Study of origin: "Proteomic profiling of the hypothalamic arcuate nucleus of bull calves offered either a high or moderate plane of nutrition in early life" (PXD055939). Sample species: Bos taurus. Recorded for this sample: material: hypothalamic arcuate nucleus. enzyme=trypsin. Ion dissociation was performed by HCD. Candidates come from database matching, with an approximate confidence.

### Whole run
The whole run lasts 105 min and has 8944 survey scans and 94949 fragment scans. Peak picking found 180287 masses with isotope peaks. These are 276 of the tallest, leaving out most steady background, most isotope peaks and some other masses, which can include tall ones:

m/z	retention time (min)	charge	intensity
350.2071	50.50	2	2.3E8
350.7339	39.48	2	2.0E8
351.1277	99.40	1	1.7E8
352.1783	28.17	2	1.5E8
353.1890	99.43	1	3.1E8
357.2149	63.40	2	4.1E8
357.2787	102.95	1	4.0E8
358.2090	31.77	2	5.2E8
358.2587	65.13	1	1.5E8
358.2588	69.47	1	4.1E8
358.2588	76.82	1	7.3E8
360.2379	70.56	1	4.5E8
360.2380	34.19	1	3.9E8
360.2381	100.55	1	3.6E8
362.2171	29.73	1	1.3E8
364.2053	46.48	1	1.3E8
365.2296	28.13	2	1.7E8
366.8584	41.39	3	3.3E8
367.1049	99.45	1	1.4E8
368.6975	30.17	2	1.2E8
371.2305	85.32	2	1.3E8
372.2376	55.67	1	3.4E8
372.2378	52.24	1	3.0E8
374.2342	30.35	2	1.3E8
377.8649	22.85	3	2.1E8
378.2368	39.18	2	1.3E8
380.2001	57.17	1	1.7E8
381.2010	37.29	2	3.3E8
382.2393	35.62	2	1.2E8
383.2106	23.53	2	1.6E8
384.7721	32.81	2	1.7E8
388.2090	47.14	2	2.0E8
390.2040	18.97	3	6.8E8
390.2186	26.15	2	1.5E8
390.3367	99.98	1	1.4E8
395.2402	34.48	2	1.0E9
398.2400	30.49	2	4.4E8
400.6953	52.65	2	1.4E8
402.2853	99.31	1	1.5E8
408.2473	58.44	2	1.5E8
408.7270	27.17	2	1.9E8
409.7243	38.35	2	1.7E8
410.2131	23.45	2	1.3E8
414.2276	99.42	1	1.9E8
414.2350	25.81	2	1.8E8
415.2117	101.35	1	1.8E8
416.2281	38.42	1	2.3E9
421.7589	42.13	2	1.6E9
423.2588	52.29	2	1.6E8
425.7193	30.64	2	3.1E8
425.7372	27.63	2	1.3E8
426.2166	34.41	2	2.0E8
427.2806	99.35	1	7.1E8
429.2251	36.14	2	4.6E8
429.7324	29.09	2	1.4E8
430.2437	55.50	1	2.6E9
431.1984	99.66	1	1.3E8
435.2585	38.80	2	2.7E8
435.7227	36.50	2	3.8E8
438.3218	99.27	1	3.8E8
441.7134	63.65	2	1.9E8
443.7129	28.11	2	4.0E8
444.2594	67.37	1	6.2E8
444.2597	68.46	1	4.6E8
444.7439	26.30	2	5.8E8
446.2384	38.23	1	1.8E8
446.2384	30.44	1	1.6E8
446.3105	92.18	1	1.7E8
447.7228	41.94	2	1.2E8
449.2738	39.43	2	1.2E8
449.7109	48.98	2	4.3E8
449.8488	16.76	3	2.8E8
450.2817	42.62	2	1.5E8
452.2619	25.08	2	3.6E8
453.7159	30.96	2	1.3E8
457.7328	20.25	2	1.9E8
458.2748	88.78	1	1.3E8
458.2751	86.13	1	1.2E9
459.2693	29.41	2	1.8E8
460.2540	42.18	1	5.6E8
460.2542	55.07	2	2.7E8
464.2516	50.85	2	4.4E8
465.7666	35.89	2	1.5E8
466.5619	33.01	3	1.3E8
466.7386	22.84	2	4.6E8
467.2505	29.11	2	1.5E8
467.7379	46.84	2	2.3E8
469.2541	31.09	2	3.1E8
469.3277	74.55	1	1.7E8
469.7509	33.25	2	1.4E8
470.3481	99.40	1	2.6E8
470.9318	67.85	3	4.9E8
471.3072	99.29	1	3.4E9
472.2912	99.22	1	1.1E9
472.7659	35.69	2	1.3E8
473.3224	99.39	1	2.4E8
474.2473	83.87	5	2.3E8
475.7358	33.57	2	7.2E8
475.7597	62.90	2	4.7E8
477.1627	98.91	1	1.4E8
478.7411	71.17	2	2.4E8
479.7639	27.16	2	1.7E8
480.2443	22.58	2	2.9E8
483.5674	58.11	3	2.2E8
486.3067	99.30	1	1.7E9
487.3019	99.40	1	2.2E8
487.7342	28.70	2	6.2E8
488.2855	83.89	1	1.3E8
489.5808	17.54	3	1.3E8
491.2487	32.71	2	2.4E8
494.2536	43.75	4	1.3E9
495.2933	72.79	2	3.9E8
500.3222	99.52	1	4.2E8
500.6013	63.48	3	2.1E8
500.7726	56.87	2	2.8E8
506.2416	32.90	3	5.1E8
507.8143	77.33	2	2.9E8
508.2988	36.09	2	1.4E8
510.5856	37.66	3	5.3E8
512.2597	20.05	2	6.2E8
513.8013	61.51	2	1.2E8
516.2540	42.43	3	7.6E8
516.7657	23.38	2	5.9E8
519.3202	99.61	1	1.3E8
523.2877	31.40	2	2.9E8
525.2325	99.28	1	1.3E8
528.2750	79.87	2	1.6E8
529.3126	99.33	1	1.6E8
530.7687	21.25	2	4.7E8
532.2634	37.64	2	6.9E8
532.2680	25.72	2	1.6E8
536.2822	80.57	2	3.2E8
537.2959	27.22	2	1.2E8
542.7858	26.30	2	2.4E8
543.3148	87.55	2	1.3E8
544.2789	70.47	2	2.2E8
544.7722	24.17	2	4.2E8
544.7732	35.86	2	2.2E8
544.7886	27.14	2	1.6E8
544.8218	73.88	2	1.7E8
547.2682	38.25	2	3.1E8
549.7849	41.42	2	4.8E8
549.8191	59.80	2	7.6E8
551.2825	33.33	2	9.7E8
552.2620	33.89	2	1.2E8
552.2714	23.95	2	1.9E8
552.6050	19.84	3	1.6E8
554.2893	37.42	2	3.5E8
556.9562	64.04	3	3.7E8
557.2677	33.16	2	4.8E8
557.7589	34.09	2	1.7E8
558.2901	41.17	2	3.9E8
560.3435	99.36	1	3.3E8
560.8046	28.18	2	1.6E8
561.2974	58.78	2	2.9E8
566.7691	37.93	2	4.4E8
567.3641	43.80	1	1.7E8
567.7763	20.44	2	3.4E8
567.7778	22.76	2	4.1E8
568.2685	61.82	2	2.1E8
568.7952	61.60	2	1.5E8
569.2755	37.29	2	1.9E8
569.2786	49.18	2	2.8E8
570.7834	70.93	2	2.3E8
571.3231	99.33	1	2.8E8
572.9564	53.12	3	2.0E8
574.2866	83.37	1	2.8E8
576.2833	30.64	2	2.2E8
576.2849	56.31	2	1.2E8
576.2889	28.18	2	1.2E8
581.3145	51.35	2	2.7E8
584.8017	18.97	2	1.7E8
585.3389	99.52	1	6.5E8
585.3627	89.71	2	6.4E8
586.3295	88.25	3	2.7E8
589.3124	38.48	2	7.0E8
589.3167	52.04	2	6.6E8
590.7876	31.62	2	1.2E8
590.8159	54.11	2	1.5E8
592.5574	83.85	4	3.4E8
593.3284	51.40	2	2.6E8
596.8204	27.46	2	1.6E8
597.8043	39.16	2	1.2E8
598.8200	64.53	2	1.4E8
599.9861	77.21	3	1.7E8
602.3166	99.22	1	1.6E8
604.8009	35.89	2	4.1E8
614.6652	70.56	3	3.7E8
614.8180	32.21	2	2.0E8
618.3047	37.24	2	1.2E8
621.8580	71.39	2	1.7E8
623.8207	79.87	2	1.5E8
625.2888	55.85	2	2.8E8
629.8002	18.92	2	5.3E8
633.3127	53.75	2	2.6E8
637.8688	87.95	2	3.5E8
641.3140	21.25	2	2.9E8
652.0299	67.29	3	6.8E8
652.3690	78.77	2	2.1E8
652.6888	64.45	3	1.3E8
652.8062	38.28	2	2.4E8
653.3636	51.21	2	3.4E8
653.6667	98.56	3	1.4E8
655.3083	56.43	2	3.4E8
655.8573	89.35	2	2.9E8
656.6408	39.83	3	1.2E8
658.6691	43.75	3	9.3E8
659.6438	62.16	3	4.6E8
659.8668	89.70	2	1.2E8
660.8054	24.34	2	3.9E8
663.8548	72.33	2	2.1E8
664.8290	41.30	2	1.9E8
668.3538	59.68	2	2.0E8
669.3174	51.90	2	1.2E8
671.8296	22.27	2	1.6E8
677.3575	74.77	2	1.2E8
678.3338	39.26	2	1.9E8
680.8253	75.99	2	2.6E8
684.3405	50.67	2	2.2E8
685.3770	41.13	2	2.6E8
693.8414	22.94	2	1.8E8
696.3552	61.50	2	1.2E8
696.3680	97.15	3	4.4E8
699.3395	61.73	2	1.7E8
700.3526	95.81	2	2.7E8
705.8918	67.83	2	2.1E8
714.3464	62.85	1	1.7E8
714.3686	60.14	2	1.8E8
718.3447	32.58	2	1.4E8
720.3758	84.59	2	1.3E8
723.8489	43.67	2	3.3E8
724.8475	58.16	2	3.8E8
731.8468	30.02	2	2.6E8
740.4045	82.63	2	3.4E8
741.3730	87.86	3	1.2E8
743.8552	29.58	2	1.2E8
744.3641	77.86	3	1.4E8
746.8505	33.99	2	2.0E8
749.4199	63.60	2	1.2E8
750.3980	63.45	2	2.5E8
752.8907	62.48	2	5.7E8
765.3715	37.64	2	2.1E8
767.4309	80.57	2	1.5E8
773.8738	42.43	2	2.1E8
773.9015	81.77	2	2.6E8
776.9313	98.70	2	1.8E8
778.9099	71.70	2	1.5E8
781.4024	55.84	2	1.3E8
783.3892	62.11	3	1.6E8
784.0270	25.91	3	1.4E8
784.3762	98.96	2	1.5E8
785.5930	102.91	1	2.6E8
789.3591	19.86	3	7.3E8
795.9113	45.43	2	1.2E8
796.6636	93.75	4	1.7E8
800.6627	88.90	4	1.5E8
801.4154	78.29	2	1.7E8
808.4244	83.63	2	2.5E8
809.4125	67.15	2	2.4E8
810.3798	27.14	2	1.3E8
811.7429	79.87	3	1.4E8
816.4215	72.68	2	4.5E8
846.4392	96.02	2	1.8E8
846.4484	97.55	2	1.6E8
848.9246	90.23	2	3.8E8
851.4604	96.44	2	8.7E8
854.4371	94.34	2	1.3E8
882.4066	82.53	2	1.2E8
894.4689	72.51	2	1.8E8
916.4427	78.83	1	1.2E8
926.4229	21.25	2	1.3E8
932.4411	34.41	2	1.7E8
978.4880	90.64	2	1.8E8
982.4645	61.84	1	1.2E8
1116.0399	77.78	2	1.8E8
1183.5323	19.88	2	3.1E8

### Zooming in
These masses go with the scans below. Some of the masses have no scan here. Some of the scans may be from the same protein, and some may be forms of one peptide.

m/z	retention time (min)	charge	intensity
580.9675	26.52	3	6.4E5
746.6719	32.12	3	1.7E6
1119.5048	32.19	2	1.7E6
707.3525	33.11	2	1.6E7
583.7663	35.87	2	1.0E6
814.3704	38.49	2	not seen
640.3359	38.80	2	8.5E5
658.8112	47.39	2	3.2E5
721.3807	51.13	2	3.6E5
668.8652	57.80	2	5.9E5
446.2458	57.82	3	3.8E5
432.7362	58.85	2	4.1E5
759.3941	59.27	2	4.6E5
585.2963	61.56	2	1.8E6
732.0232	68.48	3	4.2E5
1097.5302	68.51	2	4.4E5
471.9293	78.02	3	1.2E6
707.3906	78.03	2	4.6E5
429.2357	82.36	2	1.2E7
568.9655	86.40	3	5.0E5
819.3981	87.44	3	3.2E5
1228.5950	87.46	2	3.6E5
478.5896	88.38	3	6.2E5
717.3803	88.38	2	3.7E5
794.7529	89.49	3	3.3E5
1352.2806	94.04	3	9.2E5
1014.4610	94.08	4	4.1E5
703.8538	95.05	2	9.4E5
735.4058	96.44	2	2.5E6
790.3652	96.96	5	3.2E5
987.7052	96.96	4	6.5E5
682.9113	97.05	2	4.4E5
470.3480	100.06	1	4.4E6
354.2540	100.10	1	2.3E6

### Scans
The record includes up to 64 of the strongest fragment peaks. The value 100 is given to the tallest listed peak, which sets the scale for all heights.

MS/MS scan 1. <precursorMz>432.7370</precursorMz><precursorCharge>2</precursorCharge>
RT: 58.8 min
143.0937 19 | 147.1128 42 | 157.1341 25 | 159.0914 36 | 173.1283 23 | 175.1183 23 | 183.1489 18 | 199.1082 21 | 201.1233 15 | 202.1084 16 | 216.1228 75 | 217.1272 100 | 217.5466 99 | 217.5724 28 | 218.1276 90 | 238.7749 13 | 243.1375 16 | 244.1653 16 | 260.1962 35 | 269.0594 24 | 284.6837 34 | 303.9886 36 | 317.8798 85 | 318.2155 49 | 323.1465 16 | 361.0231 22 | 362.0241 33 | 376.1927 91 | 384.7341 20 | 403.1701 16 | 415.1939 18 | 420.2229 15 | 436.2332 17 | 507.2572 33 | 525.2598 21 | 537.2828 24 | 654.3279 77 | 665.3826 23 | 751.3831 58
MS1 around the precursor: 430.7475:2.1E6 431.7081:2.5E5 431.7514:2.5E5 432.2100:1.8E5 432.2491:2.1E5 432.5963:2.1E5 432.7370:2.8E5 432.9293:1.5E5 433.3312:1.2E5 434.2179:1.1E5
Peptide: LPFSC[Carbamidomethyl]LK
P(correct): 99%
Also possible: nothing close
Protein: RAB3 GTPase activating non-catalytic protein subunit 2 (RAB3GAP2, A0AAA9T768)
Marked peaks:
- y1, 147.1128
- a2, 183.1489
- y2, 260.1962
- y6^2, 376.1927
- y3, 420.2229
- y4, 507.2572
- y5, 654.3279
- y6, 751.3831

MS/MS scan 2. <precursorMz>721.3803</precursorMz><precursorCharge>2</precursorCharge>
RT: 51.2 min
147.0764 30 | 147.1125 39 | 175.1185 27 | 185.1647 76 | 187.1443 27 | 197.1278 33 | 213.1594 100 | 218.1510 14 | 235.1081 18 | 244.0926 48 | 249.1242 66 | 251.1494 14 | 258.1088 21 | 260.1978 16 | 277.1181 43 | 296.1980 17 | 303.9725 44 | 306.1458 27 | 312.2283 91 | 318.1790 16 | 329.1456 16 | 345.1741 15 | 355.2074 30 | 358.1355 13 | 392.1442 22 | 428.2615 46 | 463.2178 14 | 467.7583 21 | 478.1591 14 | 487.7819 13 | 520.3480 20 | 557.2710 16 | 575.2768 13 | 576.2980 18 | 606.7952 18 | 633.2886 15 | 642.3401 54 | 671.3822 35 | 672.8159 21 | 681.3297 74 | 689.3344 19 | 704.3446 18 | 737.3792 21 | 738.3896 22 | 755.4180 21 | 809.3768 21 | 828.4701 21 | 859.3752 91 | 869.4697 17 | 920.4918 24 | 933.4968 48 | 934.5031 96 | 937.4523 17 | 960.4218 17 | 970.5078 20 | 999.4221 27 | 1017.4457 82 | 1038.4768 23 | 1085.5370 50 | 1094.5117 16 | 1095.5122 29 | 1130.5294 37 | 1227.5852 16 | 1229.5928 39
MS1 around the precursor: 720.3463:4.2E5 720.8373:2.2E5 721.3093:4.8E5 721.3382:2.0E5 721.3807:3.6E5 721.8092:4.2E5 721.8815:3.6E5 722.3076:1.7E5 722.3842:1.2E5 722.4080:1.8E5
Peptide: VIVLGTPAEEDGGGK
P(correct): 99%
Also possible: nothing close
Protein: Xaa-Arg dipeptidase (PM20D2, G3X6X9)
Marked peaks:
- y1, 147.1125
- a2, 185.1647
- b2, 213.1594
- b3, 312.2283
- y4, 318.1790
- y13-NH3^2, 606.7952
- y9, 859.3752
- y10, 960.4218
- y11-H2O, 999.4221
- y11, 1017.4457
- y12, 1130.5294
- y13, 1229.5928

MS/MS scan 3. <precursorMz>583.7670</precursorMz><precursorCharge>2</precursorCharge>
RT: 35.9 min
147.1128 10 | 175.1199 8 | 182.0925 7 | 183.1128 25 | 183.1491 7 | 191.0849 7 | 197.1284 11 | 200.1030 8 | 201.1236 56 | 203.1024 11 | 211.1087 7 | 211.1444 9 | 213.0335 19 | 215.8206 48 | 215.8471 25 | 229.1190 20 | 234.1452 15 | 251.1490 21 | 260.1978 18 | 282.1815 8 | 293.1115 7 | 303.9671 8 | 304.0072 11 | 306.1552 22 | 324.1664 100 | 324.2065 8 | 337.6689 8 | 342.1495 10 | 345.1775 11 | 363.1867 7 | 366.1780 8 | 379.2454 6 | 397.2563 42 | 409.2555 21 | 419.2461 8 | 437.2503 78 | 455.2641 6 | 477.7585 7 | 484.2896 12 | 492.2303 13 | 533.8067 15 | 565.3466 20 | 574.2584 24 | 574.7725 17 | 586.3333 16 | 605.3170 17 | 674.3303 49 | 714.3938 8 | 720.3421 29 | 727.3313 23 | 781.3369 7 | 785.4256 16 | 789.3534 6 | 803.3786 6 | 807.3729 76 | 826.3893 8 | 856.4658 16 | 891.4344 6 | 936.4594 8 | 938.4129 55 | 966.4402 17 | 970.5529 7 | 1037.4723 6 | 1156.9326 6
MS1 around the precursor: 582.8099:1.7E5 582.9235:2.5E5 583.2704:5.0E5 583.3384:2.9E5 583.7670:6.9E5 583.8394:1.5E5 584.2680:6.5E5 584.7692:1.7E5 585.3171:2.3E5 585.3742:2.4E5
Peptide: EVMSDLEESK
P(correct): 99%
Also possible: nothing close
Protein: AMP deaminase (AMPD2, A0A3Q1M723)
Marked peaks:
- y1, 147.1128
- a2, 201.1236
- b2-H2O, 211.1087
- b2, 229.1190
- y2, 234.1452
- b3-H2O, 342.1495
- y3-H2O, 345.1775
- y3, 363.1867
- y4, 492.2303
- y5, 605.3170
- y6, 720.3421
- y7, 807.3729
- y8, 938.4129

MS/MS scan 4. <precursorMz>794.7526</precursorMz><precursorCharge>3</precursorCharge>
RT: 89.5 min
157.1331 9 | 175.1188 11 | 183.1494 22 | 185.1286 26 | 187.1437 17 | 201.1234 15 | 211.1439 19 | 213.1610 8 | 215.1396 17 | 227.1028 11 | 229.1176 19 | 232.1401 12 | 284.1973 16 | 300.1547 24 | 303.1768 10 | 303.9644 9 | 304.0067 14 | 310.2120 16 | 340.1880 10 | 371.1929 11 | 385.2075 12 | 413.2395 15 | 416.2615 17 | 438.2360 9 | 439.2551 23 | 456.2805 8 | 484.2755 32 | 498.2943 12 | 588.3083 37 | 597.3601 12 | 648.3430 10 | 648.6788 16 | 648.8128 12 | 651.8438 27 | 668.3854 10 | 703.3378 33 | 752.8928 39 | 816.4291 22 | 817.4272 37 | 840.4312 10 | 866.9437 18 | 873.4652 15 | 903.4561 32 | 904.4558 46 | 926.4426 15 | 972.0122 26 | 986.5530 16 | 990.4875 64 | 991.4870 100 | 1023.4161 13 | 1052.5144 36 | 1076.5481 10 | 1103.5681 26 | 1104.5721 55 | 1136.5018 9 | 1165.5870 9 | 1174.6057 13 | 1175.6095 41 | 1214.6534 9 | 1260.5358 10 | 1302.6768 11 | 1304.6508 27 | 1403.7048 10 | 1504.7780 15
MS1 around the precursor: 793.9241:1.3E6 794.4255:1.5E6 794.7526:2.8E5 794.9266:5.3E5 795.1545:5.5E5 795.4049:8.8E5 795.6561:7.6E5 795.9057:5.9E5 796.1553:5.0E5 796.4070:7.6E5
Peptide: VM[Oxidation]DTHLVNIQEVILQENLEK picked at isotope +1
P(correct): 45%
Also possible: nothing close
Protein: TBC1 domain family member 5 (TBC1D5, F1N3C5), if the peptide is right
Marked peaks:
- b11^2, 648.8128
- b15-NH3^2, 866.9437
- y7, 873.4652
- b8, 926.4426
- y8, 986.5530
- y10, 1214.6534

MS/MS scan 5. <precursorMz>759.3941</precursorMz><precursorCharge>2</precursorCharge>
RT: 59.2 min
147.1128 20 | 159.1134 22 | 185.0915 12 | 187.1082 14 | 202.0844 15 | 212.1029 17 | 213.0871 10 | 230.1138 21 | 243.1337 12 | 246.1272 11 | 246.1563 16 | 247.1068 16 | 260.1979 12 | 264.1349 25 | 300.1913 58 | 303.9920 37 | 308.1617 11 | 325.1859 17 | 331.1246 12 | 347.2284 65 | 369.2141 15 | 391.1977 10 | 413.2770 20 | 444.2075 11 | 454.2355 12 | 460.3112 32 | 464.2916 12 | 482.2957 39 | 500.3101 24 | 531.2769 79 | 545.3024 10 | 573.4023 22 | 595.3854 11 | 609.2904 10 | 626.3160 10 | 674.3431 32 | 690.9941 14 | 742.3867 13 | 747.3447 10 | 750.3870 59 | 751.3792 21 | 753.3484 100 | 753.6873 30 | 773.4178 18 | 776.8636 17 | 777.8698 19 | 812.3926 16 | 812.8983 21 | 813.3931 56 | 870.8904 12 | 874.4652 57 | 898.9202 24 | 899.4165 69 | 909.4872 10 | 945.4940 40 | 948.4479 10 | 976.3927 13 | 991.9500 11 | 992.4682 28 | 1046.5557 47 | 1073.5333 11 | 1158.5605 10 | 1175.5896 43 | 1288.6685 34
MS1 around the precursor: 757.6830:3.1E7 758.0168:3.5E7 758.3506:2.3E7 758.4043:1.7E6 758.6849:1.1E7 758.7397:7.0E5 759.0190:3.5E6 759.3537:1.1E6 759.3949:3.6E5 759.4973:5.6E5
Peptide: QTIETATVEAVEAR
P(correct): 99%
Also possible: nothing close
Protein: Serine/threonine-protein phosphatase (PPP3CC, A0ABZ3NNI6)
Marked peaks:
- b2-H2O, 212.1029
- b2-NH3, 213.0871
- b2, 230.1138
- y2, 246.1563
- b3-H2O, 325.1859
- b4-H2O, 454.2355
- y5, 545.3024
- b6-H2O, 626.3160
- y6, 674.3431
- precursor-H2O^2, 750.3870
- y7, 773.4178
- y8, 874.4652
- y9, 945.4940
- y10, 1046.5557
- y11-NH3, 1158.5605
- y11, 1175.5896
- y12, 1288.6685

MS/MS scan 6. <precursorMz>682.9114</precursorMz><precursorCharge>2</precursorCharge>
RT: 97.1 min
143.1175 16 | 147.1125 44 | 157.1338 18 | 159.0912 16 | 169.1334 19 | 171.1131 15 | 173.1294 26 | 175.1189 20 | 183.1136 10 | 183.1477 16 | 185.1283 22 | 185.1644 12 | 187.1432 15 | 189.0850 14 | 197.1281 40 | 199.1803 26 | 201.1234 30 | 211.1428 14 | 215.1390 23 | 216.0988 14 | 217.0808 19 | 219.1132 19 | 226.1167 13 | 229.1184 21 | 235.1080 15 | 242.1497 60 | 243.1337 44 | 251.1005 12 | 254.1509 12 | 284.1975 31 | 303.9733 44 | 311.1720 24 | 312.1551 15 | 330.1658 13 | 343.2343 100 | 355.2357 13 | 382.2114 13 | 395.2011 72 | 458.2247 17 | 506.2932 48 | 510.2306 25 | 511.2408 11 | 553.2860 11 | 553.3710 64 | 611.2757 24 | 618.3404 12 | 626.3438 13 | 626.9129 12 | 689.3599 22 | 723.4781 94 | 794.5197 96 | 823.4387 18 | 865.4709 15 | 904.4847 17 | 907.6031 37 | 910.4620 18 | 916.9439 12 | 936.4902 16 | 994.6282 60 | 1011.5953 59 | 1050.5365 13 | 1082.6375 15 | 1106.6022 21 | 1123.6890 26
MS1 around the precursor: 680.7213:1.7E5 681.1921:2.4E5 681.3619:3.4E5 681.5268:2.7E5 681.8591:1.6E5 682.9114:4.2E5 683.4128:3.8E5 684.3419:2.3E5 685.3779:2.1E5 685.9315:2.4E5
Peptide: GALESLAGLPLPVK
P(correct): 99%
Also possible: nothing close
Protein: Xaa-Arg dipeptidase (PM20D2, G3X6X9)
Marked peaks:
- y1, 147.1125
- b3, 242.1497
- LES-H2O internal, 312.1551
- LES internal, 330.1658
- y3, 343.2343
- LAGL internal, 355.2357
- b5, 458.2247
- y5, 553.3710
- y7, 723.4781
- y8, 794.5197
- y9, 907.6031
- y10, 994.6282

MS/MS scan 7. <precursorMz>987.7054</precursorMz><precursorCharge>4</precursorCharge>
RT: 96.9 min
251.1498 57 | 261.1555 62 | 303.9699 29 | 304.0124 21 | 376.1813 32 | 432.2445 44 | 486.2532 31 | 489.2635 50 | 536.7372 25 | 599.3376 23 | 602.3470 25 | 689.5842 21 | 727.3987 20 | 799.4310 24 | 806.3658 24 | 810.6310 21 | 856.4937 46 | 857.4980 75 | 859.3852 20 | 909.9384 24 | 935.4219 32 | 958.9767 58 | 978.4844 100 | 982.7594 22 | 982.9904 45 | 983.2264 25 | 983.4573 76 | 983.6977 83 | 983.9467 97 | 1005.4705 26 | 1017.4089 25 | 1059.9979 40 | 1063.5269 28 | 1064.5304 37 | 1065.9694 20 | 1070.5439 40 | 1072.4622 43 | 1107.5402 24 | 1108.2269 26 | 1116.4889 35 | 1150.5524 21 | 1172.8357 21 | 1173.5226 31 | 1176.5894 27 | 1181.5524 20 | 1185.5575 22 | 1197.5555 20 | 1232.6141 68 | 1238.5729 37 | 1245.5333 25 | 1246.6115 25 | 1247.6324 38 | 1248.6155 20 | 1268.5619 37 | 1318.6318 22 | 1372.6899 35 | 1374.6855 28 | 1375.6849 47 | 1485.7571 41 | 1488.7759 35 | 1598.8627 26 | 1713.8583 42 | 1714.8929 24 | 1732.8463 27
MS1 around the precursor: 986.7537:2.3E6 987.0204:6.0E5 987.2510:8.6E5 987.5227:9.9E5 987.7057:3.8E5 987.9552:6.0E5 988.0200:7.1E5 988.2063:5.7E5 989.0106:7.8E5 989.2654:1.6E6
Peptide: KDDNNESDVVENLDEIYHTGTFVQIHEMQDLGDK
P(correct): 90%
Also possible: nothing close
Protein: Lon protease homolog, mitochondrial (LONP1, Q59HJ6)
Marked peaks:
- y4, 432.2445
- y9^2, 536.7372
- y7, 806.3658
- y16^2, 909.9384
- y8, 935.4219
- y17^2, 978.4844
- precursor-NH3^4, 983.4573
- b9, 1017.4089
- y18^2, 1059.9979
- y9, 1072.4622
- y19-H2O^2, 1107.5402
- b10, 1116.4889
- b30^3, 1172.8357
- y10, 1185.5575
- y21^2, 1238.5729
- b11, 1245.5333
- b22^2, 1268.5619

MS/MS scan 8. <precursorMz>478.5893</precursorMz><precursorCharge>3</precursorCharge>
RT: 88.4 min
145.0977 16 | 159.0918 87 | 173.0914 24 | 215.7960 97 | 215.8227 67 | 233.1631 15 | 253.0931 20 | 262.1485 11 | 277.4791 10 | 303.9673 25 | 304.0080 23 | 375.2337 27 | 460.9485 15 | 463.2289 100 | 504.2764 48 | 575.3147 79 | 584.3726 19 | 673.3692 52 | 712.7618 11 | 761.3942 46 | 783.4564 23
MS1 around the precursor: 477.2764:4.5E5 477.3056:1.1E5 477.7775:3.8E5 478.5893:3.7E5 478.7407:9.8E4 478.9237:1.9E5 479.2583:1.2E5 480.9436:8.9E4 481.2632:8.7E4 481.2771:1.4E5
Peptide: HDPLPLWAELSR
P(correct): 99%
Also possible: nothing close
Protein: Pre-B-cell leukemia transcription factor-interacting protein 1 (PBXIP1, A6QLY7)
Marked peaks:
- imm W, 159.0918
- b2, 253.0931
- y2, 262.1485
- y3, 375.2337
- b4, 463.2289
- y4, 504.2764
- y5, 575.3147
- b6, 673.3692
- y6, 761.3942

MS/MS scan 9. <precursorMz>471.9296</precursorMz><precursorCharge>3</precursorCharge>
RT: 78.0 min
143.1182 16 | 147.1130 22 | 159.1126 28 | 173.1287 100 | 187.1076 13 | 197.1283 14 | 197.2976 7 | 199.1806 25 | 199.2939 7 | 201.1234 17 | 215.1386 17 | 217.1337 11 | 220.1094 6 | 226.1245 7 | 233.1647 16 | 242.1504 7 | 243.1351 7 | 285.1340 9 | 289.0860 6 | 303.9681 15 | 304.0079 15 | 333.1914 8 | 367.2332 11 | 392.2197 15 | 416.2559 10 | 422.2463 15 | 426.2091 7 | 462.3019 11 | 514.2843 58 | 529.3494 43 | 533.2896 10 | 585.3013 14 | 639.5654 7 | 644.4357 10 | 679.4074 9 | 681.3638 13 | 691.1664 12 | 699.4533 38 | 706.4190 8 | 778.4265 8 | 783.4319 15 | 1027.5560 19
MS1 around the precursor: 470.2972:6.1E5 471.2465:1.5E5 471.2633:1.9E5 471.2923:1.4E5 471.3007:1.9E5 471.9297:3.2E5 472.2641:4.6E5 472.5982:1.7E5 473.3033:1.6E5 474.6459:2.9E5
Peptide: TVSVPFHLALSDK
P(correct): 90%
Also possible: nothing close
Protein: RAB3 GTPase activating non-catalytic protein subunit 2 (RAB3GAP2, A0AAA9T768)
Marked peaks:
- y1, 147.1130
- a2, 173.1287
- b2, 201.1234
- y7^2, 392.2197
- y9^2, 514.2843
- y5, 533.2896
- y7, 783.4319
- y9, 1027.5560

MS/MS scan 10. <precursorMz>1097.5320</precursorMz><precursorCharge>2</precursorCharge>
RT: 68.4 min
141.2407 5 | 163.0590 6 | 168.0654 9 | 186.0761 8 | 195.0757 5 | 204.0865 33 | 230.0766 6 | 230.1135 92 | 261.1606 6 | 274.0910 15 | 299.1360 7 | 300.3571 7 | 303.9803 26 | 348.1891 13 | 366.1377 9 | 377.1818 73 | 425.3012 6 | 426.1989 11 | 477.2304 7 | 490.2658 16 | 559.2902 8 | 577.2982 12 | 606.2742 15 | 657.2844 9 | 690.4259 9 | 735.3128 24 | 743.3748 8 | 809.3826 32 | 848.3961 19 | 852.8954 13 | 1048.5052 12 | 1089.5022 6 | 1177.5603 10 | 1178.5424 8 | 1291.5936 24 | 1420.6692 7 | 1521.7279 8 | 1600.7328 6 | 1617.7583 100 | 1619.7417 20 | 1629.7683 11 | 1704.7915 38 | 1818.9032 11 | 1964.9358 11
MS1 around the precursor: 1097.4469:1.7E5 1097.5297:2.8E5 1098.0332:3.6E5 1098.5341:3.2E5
Peptide: TQFLSPTQNESLLEENSEK
P(correct): 99%
Also possible: nothing close
Protein: AP-3 complex subunit beta (AP3B2, A0AAA9TVL0)
Marked peaks:
- b2, 230.1135
- FL internal, 261.1606
- FLS internal, 348.1891
- b3, 377.1818
- y4, 477.2304
- b4, 490.2658
- b5-H2O, 559.2902
- b5, 577.2982
- y5, 606.2742
- PTQNES internal, 657.2844
- y6, 735.3128
- y14^2, 809.3826
- y7, 848.3961
- y15^2, 852.8954
- y9, 1048.5052
- y10, 1177.5603
- y11, 1291.5936
- y14-NH3, 1600.7328
- y14, 1617.7583
- y15, 1704.7915
- y17, 1964.9358

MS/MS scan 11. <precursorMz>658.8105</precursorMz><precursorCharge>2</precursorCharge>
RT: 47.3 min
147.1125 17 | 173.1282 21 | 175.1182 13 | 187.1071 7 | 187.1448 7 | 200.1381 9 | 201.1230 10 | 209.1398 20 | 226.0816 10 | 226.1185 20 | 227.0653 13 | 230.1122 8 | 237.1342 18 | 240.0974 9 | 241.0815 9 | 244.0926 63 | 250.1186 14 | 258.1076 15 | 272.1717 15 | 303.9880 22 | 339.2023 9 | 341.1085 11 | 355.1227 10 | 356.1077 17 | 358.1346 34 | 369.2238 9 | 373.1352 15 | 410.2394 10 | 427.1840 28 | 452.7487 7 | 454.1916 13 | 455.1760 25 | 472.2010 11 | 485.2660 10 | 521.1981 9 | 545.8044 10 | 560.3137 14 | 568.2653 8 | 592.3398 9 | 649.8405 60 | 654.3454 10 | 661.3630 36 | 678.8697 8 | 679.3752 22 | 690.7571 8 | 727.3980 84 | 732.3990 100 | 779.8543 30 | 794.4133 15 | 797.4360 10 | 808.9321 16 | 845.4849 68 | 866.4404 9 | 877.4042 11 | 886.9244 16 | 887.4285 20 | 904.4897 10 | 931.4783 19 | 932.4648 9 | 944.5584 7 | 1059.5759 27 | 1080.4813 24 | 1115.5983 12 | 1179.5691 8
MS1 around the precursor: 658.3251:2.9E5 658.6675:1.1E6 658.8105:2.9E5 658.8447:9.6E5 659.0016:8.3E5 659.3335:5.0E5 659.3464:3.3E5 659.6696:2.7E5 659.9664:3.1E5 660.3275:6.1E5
Peptide: HVSDWLDETSK
P(correct): 90%
Also possible: nothing close
Protein: Spermatid perinuclear RNA-binding protein (STRBP, Q08E27)
Marked peaks:
- y1, 147.1125
- a2, 209.1398
- b2, 237.1342
- y9, 1080.4813
- y10, 1179.5691
Another precursor seems to contribute: QEDVIATANLSR (2+), giving y1 175.1182, b2 258.1076, b3 373.1352, b4 472.2010, y5 560.3137, y6 661.3630, y7 732.3990, y8 845.4849, y9 944.5584, y10 1059.5759

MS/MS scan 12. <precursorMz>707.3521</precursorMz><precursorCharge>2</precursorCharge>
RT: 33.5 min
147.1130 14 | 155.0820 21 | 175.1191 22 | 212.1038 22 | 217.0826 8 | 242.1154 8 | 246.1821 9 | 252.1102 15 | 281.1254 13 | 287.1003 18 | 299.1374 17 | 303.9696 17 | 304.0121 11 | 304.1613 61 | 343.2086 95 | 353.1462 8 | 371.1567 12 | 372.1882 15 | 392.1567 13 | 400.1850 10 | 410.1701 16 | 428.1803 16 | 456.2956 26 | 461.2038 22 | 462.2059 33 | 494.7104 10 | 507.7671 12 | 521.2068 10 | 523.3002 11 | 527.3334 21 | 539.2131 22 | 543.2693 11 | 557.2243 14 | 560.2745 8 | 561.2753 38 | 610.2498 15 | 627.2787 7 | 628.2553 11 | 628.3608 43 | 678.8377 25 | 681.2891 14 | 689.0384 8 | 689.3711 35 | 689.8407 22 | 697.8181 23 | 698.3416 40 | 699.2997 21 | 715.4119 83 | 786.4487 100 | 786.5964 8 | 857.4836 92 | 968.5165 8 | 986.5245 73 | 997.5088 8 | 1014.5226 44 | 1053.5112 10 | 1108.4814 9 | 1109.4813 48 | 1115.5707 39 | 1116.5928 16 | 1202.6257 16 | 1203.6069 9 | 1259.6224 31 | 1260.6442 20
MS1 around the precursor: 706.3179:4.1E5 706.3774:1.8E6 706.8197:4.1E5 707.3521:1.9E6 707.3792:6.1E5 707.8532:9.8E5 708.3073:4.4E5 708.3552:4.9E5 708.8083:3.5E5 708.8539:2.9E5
Peptide: GPGSEEAASTALPAR
P(correct): 99%
Also possible: nothing close
Protein: AP-3 complex subunit beta (AP3B2, A0AAA9TVL0)
Marked peaks:
- b2, 155.0820
- y1, 175.1191
- b3, 212.1038
- SE internal, 217.0826
- PGS internal, 242.1154
- b4-H2O, 281.1254
- b4, 299.1374
- y3, 343.2086
- PGSE internal, 371.1567
- a5, 400.1850
- b5-H2O, 410.1701
- b5, 428.1803
- y4, 456.2956
- y5, 527.3334
- b6-H2O, 539.2131
- b6, 557.2243
- b7-H2O, 610.2498
- b7, 628.2553
- y14^2, 678.8377
- b8-H2O, 681.2891
- precursor-H2O^2, 698.3416
- b8, 699.2997
- y7, 715.4119
- y8, 786.4487
- y9, 857.4836
- y10-H2O, 968.5165
- y10, 986.5245
- y11, 1115.5707
- y13, 1259.6224

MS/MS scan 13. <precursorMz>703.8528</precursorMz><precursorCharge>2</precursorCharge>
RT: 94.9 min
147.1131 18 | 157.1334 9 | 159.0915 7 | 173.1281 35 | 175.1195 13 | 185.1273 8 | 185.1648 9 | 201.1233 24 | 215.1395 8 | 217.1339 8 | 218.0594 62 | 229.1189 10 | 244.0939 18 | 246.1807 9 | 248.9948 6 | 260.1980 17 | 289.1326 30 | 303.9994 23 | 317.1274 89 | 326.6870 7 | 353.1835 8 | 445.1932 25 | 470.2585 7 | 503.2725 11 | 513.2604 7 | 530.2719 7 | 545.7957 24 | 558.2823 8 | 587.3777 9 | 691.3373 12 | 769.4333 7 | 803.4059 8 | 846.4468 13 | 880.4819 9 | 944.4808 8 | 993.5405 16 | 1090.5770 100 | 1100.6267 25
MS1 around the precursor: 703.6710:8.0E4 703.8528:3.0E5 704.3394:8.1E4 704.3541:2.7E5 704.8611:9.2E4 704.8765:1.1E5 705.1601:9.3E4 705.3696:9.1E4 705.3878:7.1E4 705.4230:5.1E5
Peptide: C[Carbamidomethyl]GVPFTDLLDAAK
P(correct): 85%
Also possible: nothing close
Protein: AMP deaminase (AMPD2, A0A3Q1M723)
Marked peaks:
- y1, 147.1131
- y2-NH3, 201.1233
- b2, 218.0594
- DL internal, 229.1189
- a3, 289.1326
- b3, 317.1274
- y10^2, 545.7957
- y10, 1090.5770

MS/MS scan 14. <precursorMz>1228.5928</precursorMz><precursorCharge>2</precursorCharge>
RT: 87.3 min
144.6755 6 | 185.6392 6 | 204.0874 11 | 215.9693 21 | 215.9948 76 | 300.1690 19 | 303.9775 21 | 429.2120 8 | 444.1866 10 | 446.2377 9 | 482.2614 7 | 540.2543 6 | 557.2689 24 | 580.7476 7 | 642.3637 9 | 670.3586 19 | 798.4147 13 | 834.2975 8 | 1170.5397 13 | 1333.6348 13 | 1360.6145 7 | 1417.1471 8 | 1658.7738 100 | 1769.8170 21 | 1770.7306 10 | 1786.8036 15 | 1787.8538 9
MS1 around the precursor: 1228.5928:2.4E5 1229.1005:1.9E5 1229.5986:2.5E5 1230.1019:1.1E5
Peptide: IWEQIQPDLYTNDVC[Carbamidomethyl]VATYK
P(correct): 90%
Also possible: nothing close
Protein: Aminoacyl tRNA synthetase complex interacting multifunctional protein 1 (AIMP1, Q3ZBX5)
Marked peaks:
- b2, 300.1690
- b3, 429.2120
- WEQ internal, 444.1866
- y4, 482.2614
- b4-NH3, 540.2543
- b4, 557.2689
- a5, 642.3637
- b5, 670.3586
- b6, 798.4147
- y10, 1170.5397
- y11, 1333.6348
- y14, 1658.7738
- y15-NH3, 1769.8170
- y15, 1786.8036

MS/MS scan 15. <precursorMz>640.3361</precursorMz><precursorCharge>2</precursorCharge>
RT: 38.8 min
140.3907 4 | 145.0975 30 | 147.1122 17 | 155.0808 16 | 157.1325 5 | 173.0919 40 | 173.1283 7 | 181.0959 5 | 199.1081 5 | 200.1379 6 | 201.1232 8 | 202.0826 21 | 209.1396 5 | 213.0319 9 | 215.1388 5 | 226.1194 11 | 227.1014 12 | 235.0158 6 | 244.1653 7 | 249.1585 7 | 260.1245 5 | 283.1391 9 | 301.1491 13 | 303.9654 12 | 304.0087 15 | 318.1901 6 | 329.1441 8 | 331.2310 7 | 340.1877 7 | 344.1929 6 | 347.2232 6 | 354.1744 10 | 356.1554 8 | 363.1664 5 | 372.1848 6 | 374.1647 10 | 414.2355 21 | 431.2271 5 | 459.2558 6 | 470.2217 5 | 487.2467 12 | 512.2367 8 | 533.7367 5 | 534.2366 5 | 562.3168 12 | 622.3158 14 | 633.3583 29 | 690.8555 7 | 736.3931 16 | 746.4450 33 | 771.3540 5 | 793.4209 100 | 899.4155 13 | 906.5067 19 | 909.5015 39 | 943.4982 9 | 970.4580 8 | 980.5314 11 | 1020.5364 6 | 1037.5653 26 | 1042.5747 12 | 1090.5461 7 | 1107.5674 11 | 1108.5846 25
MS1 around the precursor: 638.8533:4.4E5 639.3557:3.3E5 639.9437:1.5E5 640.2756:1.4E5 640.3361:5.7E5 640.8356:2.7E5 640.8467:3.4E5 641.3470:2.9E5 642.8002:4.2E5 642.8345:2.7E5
Peptide: TASNIGGYNAAIK
P(correct): 99%
Also possible: nothing close
Protein: RAB3 GTPase activating non-catalytic protein subunit 2 (RAB3GAP2, A0AAA9T768)
Marked peaks:
- a2, 145.0975
- y1, 147.1122
- b2-H2O, 155.0808
- b2, 173.0919
- b3, 260.1245
- y3, 331.2310
- y6^2, 340.1877
- b4-H2O, 356.1554
- SNIG internal, 372.1848
- b4, 374.1647
- a5, 459.2558
- b5-NH3, 470.2217
- b5, 487.2467
- y7, 736.3931
- y8, 793.4209
- y9, 906.5067
- y10, 1020.5364
- y11-NH3, 1090.5461
- y11, 1107.5674

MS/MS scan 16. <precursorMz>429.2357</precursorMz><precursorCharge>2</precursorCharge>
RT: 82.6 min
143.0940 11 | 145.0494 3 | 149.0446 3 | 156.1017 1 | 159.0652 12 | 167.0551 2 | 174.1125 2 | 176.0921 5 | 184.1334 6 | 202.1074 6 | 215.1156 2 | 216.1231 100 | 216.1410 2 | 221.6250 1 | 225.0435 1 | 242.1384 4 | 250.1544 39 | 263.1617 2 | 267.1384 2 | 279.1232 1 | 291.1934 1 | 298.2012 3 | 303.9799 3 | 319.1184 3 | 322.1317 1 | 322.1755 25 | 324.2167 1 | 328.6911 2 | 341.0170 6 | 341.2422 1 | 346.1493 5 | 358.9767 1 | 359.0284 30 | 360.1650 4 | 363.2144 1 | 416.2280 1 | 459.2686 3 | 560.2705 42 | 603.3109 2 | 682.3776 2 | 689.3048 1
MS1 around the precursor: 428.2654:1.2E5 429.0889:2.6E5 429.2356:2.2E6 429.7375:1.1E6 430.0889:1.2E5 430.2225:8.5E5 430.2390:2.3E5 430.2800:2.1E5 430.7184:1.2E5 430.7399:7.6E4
Peptide: no peptide assigned

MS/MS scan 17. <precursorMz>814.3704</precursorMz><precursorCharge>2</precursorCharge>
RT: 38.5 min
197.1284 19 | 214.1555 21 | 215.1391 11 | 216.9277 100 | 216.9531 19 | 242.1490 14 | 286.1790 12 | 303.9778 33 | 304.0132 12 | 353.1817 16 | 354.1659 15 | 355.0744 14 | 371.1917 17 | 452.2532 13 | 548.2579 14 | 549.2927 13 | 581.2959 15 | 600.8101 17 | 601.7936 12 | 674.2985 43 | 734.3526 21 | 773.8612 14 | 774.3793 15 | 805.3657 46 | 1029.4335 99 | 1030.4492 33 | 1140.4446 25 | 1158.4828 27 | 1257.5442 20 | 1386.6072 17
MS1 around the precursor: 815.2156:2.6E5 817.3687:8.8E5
Peptide: QLEVEPEEPEGEN[Deamidated]K
P(correct): 80%
Also possible: nothing close
Protein: Lon protease homolog, mitochondrial (LONP1, Q59HJ6), if the peptide is right
Marked peaks:
- a2, 214.1555
- b2, 242.1490
- b3-H2O, 353.1817
- b3-NH3, 354.1659
- b3, 371.1917
- b4-H2O, 452.2532
- b5-H2O, 581.2959
- y6, 674.2985
- precursor-H2O^2, 805.3657
- y9, 1029.4335
- y10, 1158.4828
- y11, 1257.5442

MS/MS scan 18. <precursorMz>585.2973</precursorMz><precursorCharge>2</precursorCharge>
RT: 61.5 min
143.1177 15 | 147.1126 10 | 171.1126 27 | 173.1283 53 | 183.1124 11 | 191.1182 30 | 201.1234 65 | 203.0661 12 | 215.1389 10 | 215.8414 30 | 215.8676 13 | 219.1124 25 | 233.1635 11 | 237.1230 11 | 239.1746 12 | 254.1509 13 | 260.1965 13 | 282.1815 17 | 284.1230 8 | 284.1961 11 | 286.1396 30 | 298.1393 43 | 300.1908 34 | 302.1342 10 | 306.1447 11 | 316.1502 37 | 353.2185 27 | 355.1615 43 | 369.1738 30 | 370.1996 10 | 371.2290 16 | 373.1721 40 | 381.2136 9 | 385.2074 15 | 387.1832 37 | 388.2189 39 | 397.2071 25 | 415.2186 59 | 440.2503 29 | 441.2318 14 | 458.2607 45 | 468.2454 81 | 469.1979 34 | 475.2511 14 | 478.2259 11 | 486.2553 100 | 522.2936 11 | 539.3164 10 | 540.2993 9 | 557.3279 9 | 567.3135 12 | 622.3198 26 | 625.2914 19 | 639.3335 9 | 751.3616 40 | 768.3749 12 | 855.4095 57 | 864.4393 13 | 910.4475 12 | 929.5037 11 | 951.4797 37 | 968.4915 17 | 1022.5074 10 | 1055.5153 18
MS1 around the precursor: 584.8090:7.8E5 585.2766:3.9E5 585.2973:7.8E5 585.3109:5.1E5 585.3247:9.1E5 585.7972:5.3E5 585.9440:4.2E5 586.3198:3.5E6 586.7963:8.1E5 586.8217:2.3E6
Peptide: FASLEFSPGSK
P(correct): 99%
Also possible: nothing close
Protein: ER membrane protein complex subunit 1 (EMC1, A0A3Q1M901)
Marked peaks:
- y1, 147.1126
- a2, 191.1182
- b2, 219.1124
- b3, 306.1447
- y4, 388.2189
- y5, 475.2511
- y6, 622.3198
- y7, 751.3616
- y8, 864.4393
- y9, 951.4797
- y10, 1022.5074
Another precursor seems to contribute: LSISETYDLK (2+), giving b2 201.1234, y2 260.1965, y5 639.3335, y6 768.3749, y7 855.4095, y8 968.4915

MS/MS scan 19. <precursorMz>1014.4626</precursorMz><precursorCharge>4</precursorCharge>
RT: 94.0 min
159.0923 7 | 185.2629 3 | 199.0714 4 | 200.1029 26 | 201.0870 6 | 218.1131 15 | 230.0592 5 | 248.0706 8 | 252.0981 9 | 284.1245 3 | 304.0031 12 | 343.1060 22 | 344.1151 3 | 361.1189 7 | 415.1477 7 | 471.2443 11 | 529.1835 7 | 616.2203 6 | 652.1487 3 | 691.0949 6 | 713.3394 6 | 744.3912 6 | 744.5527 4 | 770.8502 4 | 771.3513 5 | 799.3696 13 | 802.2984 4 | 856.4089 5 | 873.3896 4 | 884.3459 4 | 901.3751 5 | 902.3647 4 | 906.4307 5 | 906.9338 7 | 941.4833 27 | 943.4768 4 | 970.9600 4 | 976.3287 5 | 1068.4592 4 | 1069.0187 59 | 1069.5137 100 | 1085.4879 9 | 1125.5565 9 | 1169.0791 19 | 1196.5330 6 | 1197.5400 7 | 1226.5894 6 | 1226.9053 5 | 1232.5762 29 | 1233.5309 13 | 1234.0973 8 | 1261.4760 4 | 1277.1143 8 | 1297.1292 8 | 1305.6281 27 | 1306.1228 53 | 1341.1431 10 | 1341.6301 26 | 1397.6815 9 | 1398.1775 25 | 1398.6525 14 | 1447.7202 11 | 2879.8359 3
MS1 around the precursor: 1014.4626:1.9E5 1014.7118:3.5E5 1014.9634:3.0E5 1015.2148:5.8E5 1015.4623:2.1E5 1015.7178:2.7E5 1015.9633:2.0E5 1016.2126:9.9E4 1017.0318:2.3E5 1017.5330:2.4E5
Peptide: [Acetyl]-ASC[Carbamidomethyl]PDSDNSWVLAGSESLPVETLGPESGNDPESERAPR
P(correct): 90%
Also possible: nothing close
Protein: Pre-B-cell leukemia transcription factor-interacting protein 1 (PBXIP1, A6QLY7)
Marked peaks:
- imm W, 159.0923
- b2, 201.0870
- GPE internal, 284.1245
- b3-H2O, 343.1060
- b3, 361.1189
- PDSD internal, 415.1477
- y8^2, 471.2443
- PDSDNS internal, 616.2203
- y14^2, 770.8502
- y14^2 13C, 771.3513
- y15^2, 799.3696
- y17^2, 906.4307
- y17^2 13C, 906.9338
- y8, 941.4833
- y18^2, 970.9600
- b9, 976.3287
- y20^2, 1069.0187
- y20^2 13C, 1069.5137
- y21^2, 1125.5565
- y22^2, 1169.0791
- b11, 1261.4760
- y24^2, 1277.1143
- y25-NH3^2, 1297.1292
- y25^2, 1305.6281
- y25^2 13C, 1306.1228
- y26^2, 1341.1431
- y27^2, 1397.6815
- y27^2 13C, 1398.1775

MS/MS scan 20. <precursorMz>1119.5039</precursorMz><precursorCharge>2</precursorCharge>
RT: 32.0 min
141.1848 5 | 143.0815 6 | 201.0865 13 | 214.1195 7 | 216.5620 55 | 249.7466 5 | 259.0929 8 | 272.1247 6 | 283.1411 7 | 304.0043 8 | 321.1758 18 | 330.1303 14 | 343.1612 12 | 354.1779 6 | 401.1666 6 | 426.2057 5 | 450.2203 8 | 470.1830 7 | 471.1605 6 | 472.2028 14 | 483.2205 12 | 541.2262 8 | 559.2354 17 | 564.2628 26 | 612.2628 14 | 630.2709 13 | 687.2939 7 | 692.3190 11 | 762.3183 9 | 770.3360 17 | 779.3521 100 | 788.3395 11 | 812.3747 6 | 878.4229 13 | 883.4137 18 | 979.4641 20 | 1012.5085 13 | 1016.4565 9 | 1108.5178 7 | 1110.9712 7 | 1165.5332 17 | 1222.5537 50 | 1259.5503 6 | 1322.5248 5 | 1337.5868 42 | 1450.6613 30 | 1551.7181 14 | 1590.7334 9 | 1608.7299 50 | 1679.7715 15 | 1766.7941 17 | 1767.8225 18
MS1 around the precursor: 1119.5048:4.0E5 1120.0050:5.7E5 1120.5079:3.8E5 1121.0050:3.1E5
Peptide: AAAEESAGTLDGGETVSQNESSK
P(correct): 99%
Also possible: nothing close
Protein: Pre-B-cell leukemia transcription factor-interacting protein 1 (PBXIP1, A6QLY7)
Marked peaks:
- b2, 143.0815
- AE internal, 201.0865
- b3, 214.1195
- EE internal, 259.0929
- AAE internal, 272.1247
- y3, 321.1758
- AEE internal, 330.1303
- b4, 343.1612
- AAEE internal, 401.1666
- y4, 450.2203
- b5, 472.2028
- b6-H2O, 541.2262
- b6, 559.2354
- y5, 564.2628
- b7-H2O, 612.2628
- b7, 630.2709
- b8, 687.2939
- y6, 692.3190
- y7-NH3, 762.3183
- b9-H2O, 770.3360
- y7, 779.3521
- b9, 788.3395
- y8, 878.4229
- b10-H2O, 883.4137
- y9, 979.4641
- b11, 1016.4565
- y10, 1108.5178
- y11, 1165.5332
- y12, 1222.5537
- b14, 1259.5503
- y13, 1337.5868
- y14, 1450.6613
- y15, 1551.7181
- y16-H2O, 1590.7334
- y16, 1608.7299
- y17, 1679.7715
- y18, 1766.7941

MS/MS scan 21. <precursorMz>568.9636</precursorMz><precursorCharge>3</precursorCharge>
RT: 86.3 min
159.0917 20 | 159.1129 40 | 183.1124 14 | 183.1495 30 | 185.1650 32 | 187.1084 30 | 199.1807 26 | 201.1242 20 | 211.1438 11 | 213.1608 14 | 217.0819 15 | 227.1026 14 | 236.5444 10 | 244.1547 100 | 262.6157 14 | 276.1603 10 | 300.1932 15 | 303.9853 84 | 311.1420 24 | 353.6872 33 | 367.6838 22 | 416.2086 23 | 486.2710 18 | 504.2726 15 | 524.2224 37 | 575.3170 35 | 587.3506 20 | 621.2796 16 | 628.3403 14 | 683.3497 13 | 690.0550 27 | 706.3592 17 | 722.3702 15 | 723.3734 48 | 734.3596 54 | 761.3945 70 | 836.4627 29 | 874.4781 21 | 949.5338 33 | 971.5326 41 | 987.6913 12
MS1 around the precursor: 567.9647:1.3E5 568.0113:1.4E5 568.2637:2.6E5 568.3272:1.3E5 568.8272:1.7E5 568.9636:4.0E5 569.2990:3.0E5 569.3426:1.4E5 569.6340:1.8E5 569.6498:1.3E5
Against scan 8, the neutral mass is about 271.12 Da heavier. Recurring here: scan 8's y4, y5 and y6. Moved by the same mass: scan 8's b2 to 524.2224 (b4 here), b4 to 734.3596 (b6 here).
Peptide: DRHDPLPLWAELSR
P(correct): 99%
Also possible: nothing close
Protein: Pre-B-cell leukemia transcription factor-interacting protein 1 (PBXIP1, A6QLY7)
Marked peaks:
- imm W, 159.0917
- b4^2, 262.6157
- b5^2, 311.1420
- b6^2, 367.6838
- b7^2, 416.2086
- y8^2, 486.2710
- y4, 504.2726
- b4, 524.2224
- y5, 575.3170
- b5, 621.2796
- b12^2, 722.3702
- b6, 734.3596
- y6, 761.3945
- y7, 874.4781
- y8, 971.5326

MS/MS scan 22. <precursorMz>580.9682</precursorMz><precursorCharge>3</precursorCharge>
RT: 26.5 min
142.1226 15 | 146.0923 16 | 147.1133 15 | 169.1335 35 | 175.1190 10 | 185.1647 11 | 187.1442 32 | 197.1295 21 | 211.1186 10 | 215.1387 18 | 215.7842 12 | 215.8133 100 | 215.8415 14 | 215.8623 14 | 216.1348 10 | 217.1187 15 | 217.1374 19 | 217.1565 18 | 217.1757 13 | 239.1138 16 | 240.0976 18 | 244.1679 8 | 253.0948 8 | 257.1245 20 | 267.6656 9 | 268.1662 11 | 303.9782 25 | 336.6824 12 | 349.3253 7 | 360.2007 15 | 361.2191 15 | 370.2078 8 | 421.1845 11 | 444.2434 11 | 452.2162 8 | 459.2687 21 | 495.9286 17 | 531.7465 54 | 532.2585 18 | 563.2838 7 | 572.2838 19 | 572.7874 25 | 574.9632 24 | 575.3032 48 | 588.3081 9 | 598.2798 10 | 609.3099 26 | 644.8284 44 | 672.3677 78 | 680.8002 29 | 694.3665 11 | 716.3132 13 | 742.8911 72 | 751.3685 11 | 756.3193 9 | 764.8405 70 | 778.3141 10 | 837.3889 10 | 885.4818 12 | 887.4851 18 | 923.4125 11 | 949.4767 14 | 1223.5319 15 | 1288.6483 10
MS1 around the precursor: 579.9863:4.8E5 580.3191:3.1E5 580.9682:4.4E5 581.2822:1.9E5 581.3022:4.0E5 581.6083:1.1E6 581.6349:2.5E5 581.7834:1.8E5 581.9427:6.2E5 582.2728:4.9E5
Peptide: QQPVAGSADSKPVDVSR
P(correct): 99%
Also possible: nothing close
Protein: Aminoacyl tRNA synthetase complex interacting multifunctional protein 1 (AIMP1, Q3ZBX5)
Marked peaks:
- y1, 175.1190
- b2-H2O, 239.1138
- b2-NH3, 240.0976
- b2, 257.1245
- PVA internal, 268.1662
- y3, 361.2191
- y11-NH3^2, 572.2838
- y11-NH3^2 13C, 572.7874
- precursor-H2O^3, 574.9632
- precursor-H2O^3 13C, 575.3032
- y12^2, 609.3099
- y13^2, 644.8284
- y6, 672.3677
- y14^2, 694.3665
- y15^2, 742.8911
- y13, 1288.6483
Another precursor seems to contribute: ITPAHDQNDYEVGQR (3+), giving b2 215.1387, y3 360.2007, y4 459.2687, y5 588.3081, y6 751.3685, y10 1223.5319

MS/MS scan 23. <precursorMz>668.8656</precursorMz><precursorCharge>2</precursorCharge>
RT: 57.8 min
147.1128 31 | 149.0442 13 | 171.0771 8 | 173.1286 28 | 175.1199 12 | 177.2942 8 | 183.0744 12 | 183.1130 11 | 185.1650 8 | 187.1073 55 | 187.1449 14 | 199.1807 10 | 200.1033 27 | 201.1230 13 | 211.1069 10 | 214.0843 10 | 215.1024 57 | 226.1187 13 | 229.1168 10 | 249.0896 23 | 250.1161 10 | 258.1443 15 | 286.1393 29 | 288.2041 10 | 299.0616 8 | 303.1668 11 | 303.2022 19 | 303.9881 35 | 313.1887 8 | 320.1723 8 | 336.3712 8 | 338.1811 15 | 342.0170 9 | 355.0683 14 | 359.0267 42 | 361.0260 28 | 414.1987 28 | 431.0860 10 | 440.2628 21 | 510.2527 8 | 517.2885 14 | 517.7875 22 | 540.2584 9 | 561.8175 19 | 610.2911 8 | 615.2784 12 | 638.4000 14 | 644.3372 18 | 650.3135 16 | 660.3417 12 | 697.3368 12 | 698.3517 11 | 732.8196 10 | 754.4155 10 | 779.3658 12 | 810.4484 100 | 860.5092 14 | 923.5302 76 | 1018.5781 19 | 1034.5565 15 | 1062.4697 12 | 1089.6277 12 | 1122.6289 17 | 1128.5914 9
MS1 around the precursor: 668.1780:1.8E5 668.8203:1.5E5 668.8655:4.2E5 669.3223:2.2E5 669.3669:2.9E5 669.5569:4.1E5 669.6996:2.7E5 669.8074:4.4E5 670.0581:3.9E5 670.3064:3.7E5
Peptide: DVAQLGDVVHGVK
P(correct): 99%
Also possible: nothing close
Protein: NAD-dependent protein deacetylase (SIRT3, G5E521)
Marked peaks:
- y1, 147.1128
- a2, 187.1073
- AQ internal, 200.1033
- b2, 215.1024
- a3, 258.1443
- b3, 286.1393
- y3, 303.2022
- AQL internal, 313.1887
- b4, 414.1987
- y4, 440.2628
- b5-NH3, 510.2527
- y10-H2O^2, 517.2885
- y10-NH3^2, 517.7875
- y11^2, 561.8175
- y6, 638.4000
- y8, 810.4484
- y9, 923.5302
- y10-NH3, 1034.5565
- y11, 1122.6289

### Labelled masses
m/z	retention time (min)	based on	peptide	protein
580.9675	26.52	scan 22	QQPVAGSADSKPVDVSR	AIMP1
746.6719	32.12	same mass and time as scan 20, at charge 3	AAAEESAGTLDGGETVSQNESSK	PBXIP1
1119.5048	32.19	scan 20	AAAEESAGTLDGGETVSQNESSK	PBXIP1
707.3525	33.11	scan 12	GPGSEEAASTALPAR	AP3B2
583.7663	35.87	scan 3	EVMSDLEESK	AMPD2
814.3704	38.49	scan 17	QLEVEPEEPEGEN[Deamidated]K (uncertain)	LONP1, if the peptide is right
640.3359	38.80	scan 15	TASNIGGYNAAIK	RAB3GAP2
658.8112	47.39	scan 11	HVSDWLDETSK	STRBP
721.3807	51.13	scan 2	VIVLGTPAEEDGGGK	PM20D2
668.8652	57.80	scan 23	DVAQLGDVVHGVK	SIRT3
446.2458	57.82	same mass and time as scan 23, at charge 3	DVAQLGDVVHGVK	SIRT3
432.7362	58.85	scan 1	LPFSC[Carbamidomethyl]LK	RAB3GAP2
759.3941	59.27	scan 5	QTIETATVEAVEAR	PPP3CC
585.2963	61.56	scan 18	FASLEFSPGSK	EMC1
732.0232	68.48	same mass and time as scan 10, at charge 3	TQFLSPTQNESLLEENSEK	AP3B2
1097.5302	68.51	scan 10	TQFLSPTQNESLLEENSEK	AP3B2
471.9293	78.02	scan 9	TVSVPFHLALSDK	RAB3GAP2
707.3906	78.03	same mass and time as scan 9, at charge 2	TVSVPFHLALSDK	RAB3GAP2
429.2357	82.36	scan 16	no label	-
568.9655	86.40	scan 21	DRHDPLPLWAELSR	PBXIP1
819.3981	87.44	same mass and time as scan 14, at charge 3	IWEQIQPDLYTNDVC[Carbamidomethyl]VATYK	AIMP1
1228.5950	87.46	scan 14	IWEQIQPDLYTNDVC[Carbamidomethyl]VATYK	AIMP1
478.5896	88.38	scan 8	HDPLPLWAELSR	PBXIP1
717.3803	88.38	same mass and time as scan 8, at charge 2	HDPLPLWAELSR	PBXIP1
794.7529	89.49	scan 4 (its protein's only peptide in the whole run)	VM[Oxidation]DTHLVNIQEVILQENLEK picked at isotope +1 (only a guess)	TBC1D5, if the peptide is right (rests on one peptide)
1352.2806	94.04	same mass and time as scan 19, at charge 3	[Acetyl]-ASC[Carbamidomethyl]PDSDNSWVLAGSESLPVETLGPESGNDPESERAPR	PBXIP1
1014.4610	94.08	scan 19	[Acetyl]-ASC[Carbamidomethyl]PDSDNSWVLAGSESLPVETLGPESGNDPESERAPR	PBXIP1
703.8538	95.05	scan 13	C[Carbamidomethyl]GVPFTDLLDAAK	AMPD2
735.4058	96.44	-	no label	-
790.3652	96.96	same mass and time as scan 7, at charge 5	KDDNNESDVVENLDEIYHTGTFVQIHEMQDLGDK	LONP1
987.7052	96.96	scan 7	KDDNNESDVVENLDEIYHTGTFVQIHEMQDLGDK	LONP1
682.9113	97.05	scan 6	GALESLAGLPLPVK	PM20D2
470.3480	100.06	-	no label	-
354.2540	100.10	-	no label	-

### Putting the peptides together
- Scans 1, 9 and 15: 3 peptides of RAB3 GTPase activating non-catalytic protein subunit 2 (RAB3GAP2, A0AAA9T768). These scans cover residues 286-298, 537-549 and 607-613 of its 1396 residues.
- Scans 2 and 6: 2 peptides of Xaa-Arg dipeptidase (PM20D2, G3X6X9). These scans cover residues 139-167 of its 428 residues.
- Scans 3 and 13: 2 peptides of AMP deaminase (AMPD2, A0A3Q1M723). These scans cover residues 177-189 and 471-480 of its 836 residues.
- Scans 8, 19, 20 and 21: 4 peptides of Pre-B-cell leukemia transcription factor-interacting protein 1 (PBXIP1, A6QLY7). These scans cover residues 2-39, 47-69 and 567-580 of its 727 residues.
- Scans 10 and 12: 2 peptides of AP-3 complex subunit beta (AP3B2, A0AAA9TVL0). These scans cover residues 289-307 and 319-333 of its 1125 residues.
- Scans 14 and 22: 2 peptides of Aminoacyl tRNA synthetase complex interacting multifunctional protein 1 (AIMP1, Q3ZBX5). These scans cover residues 148-164 and 280-299 of its 322 residues.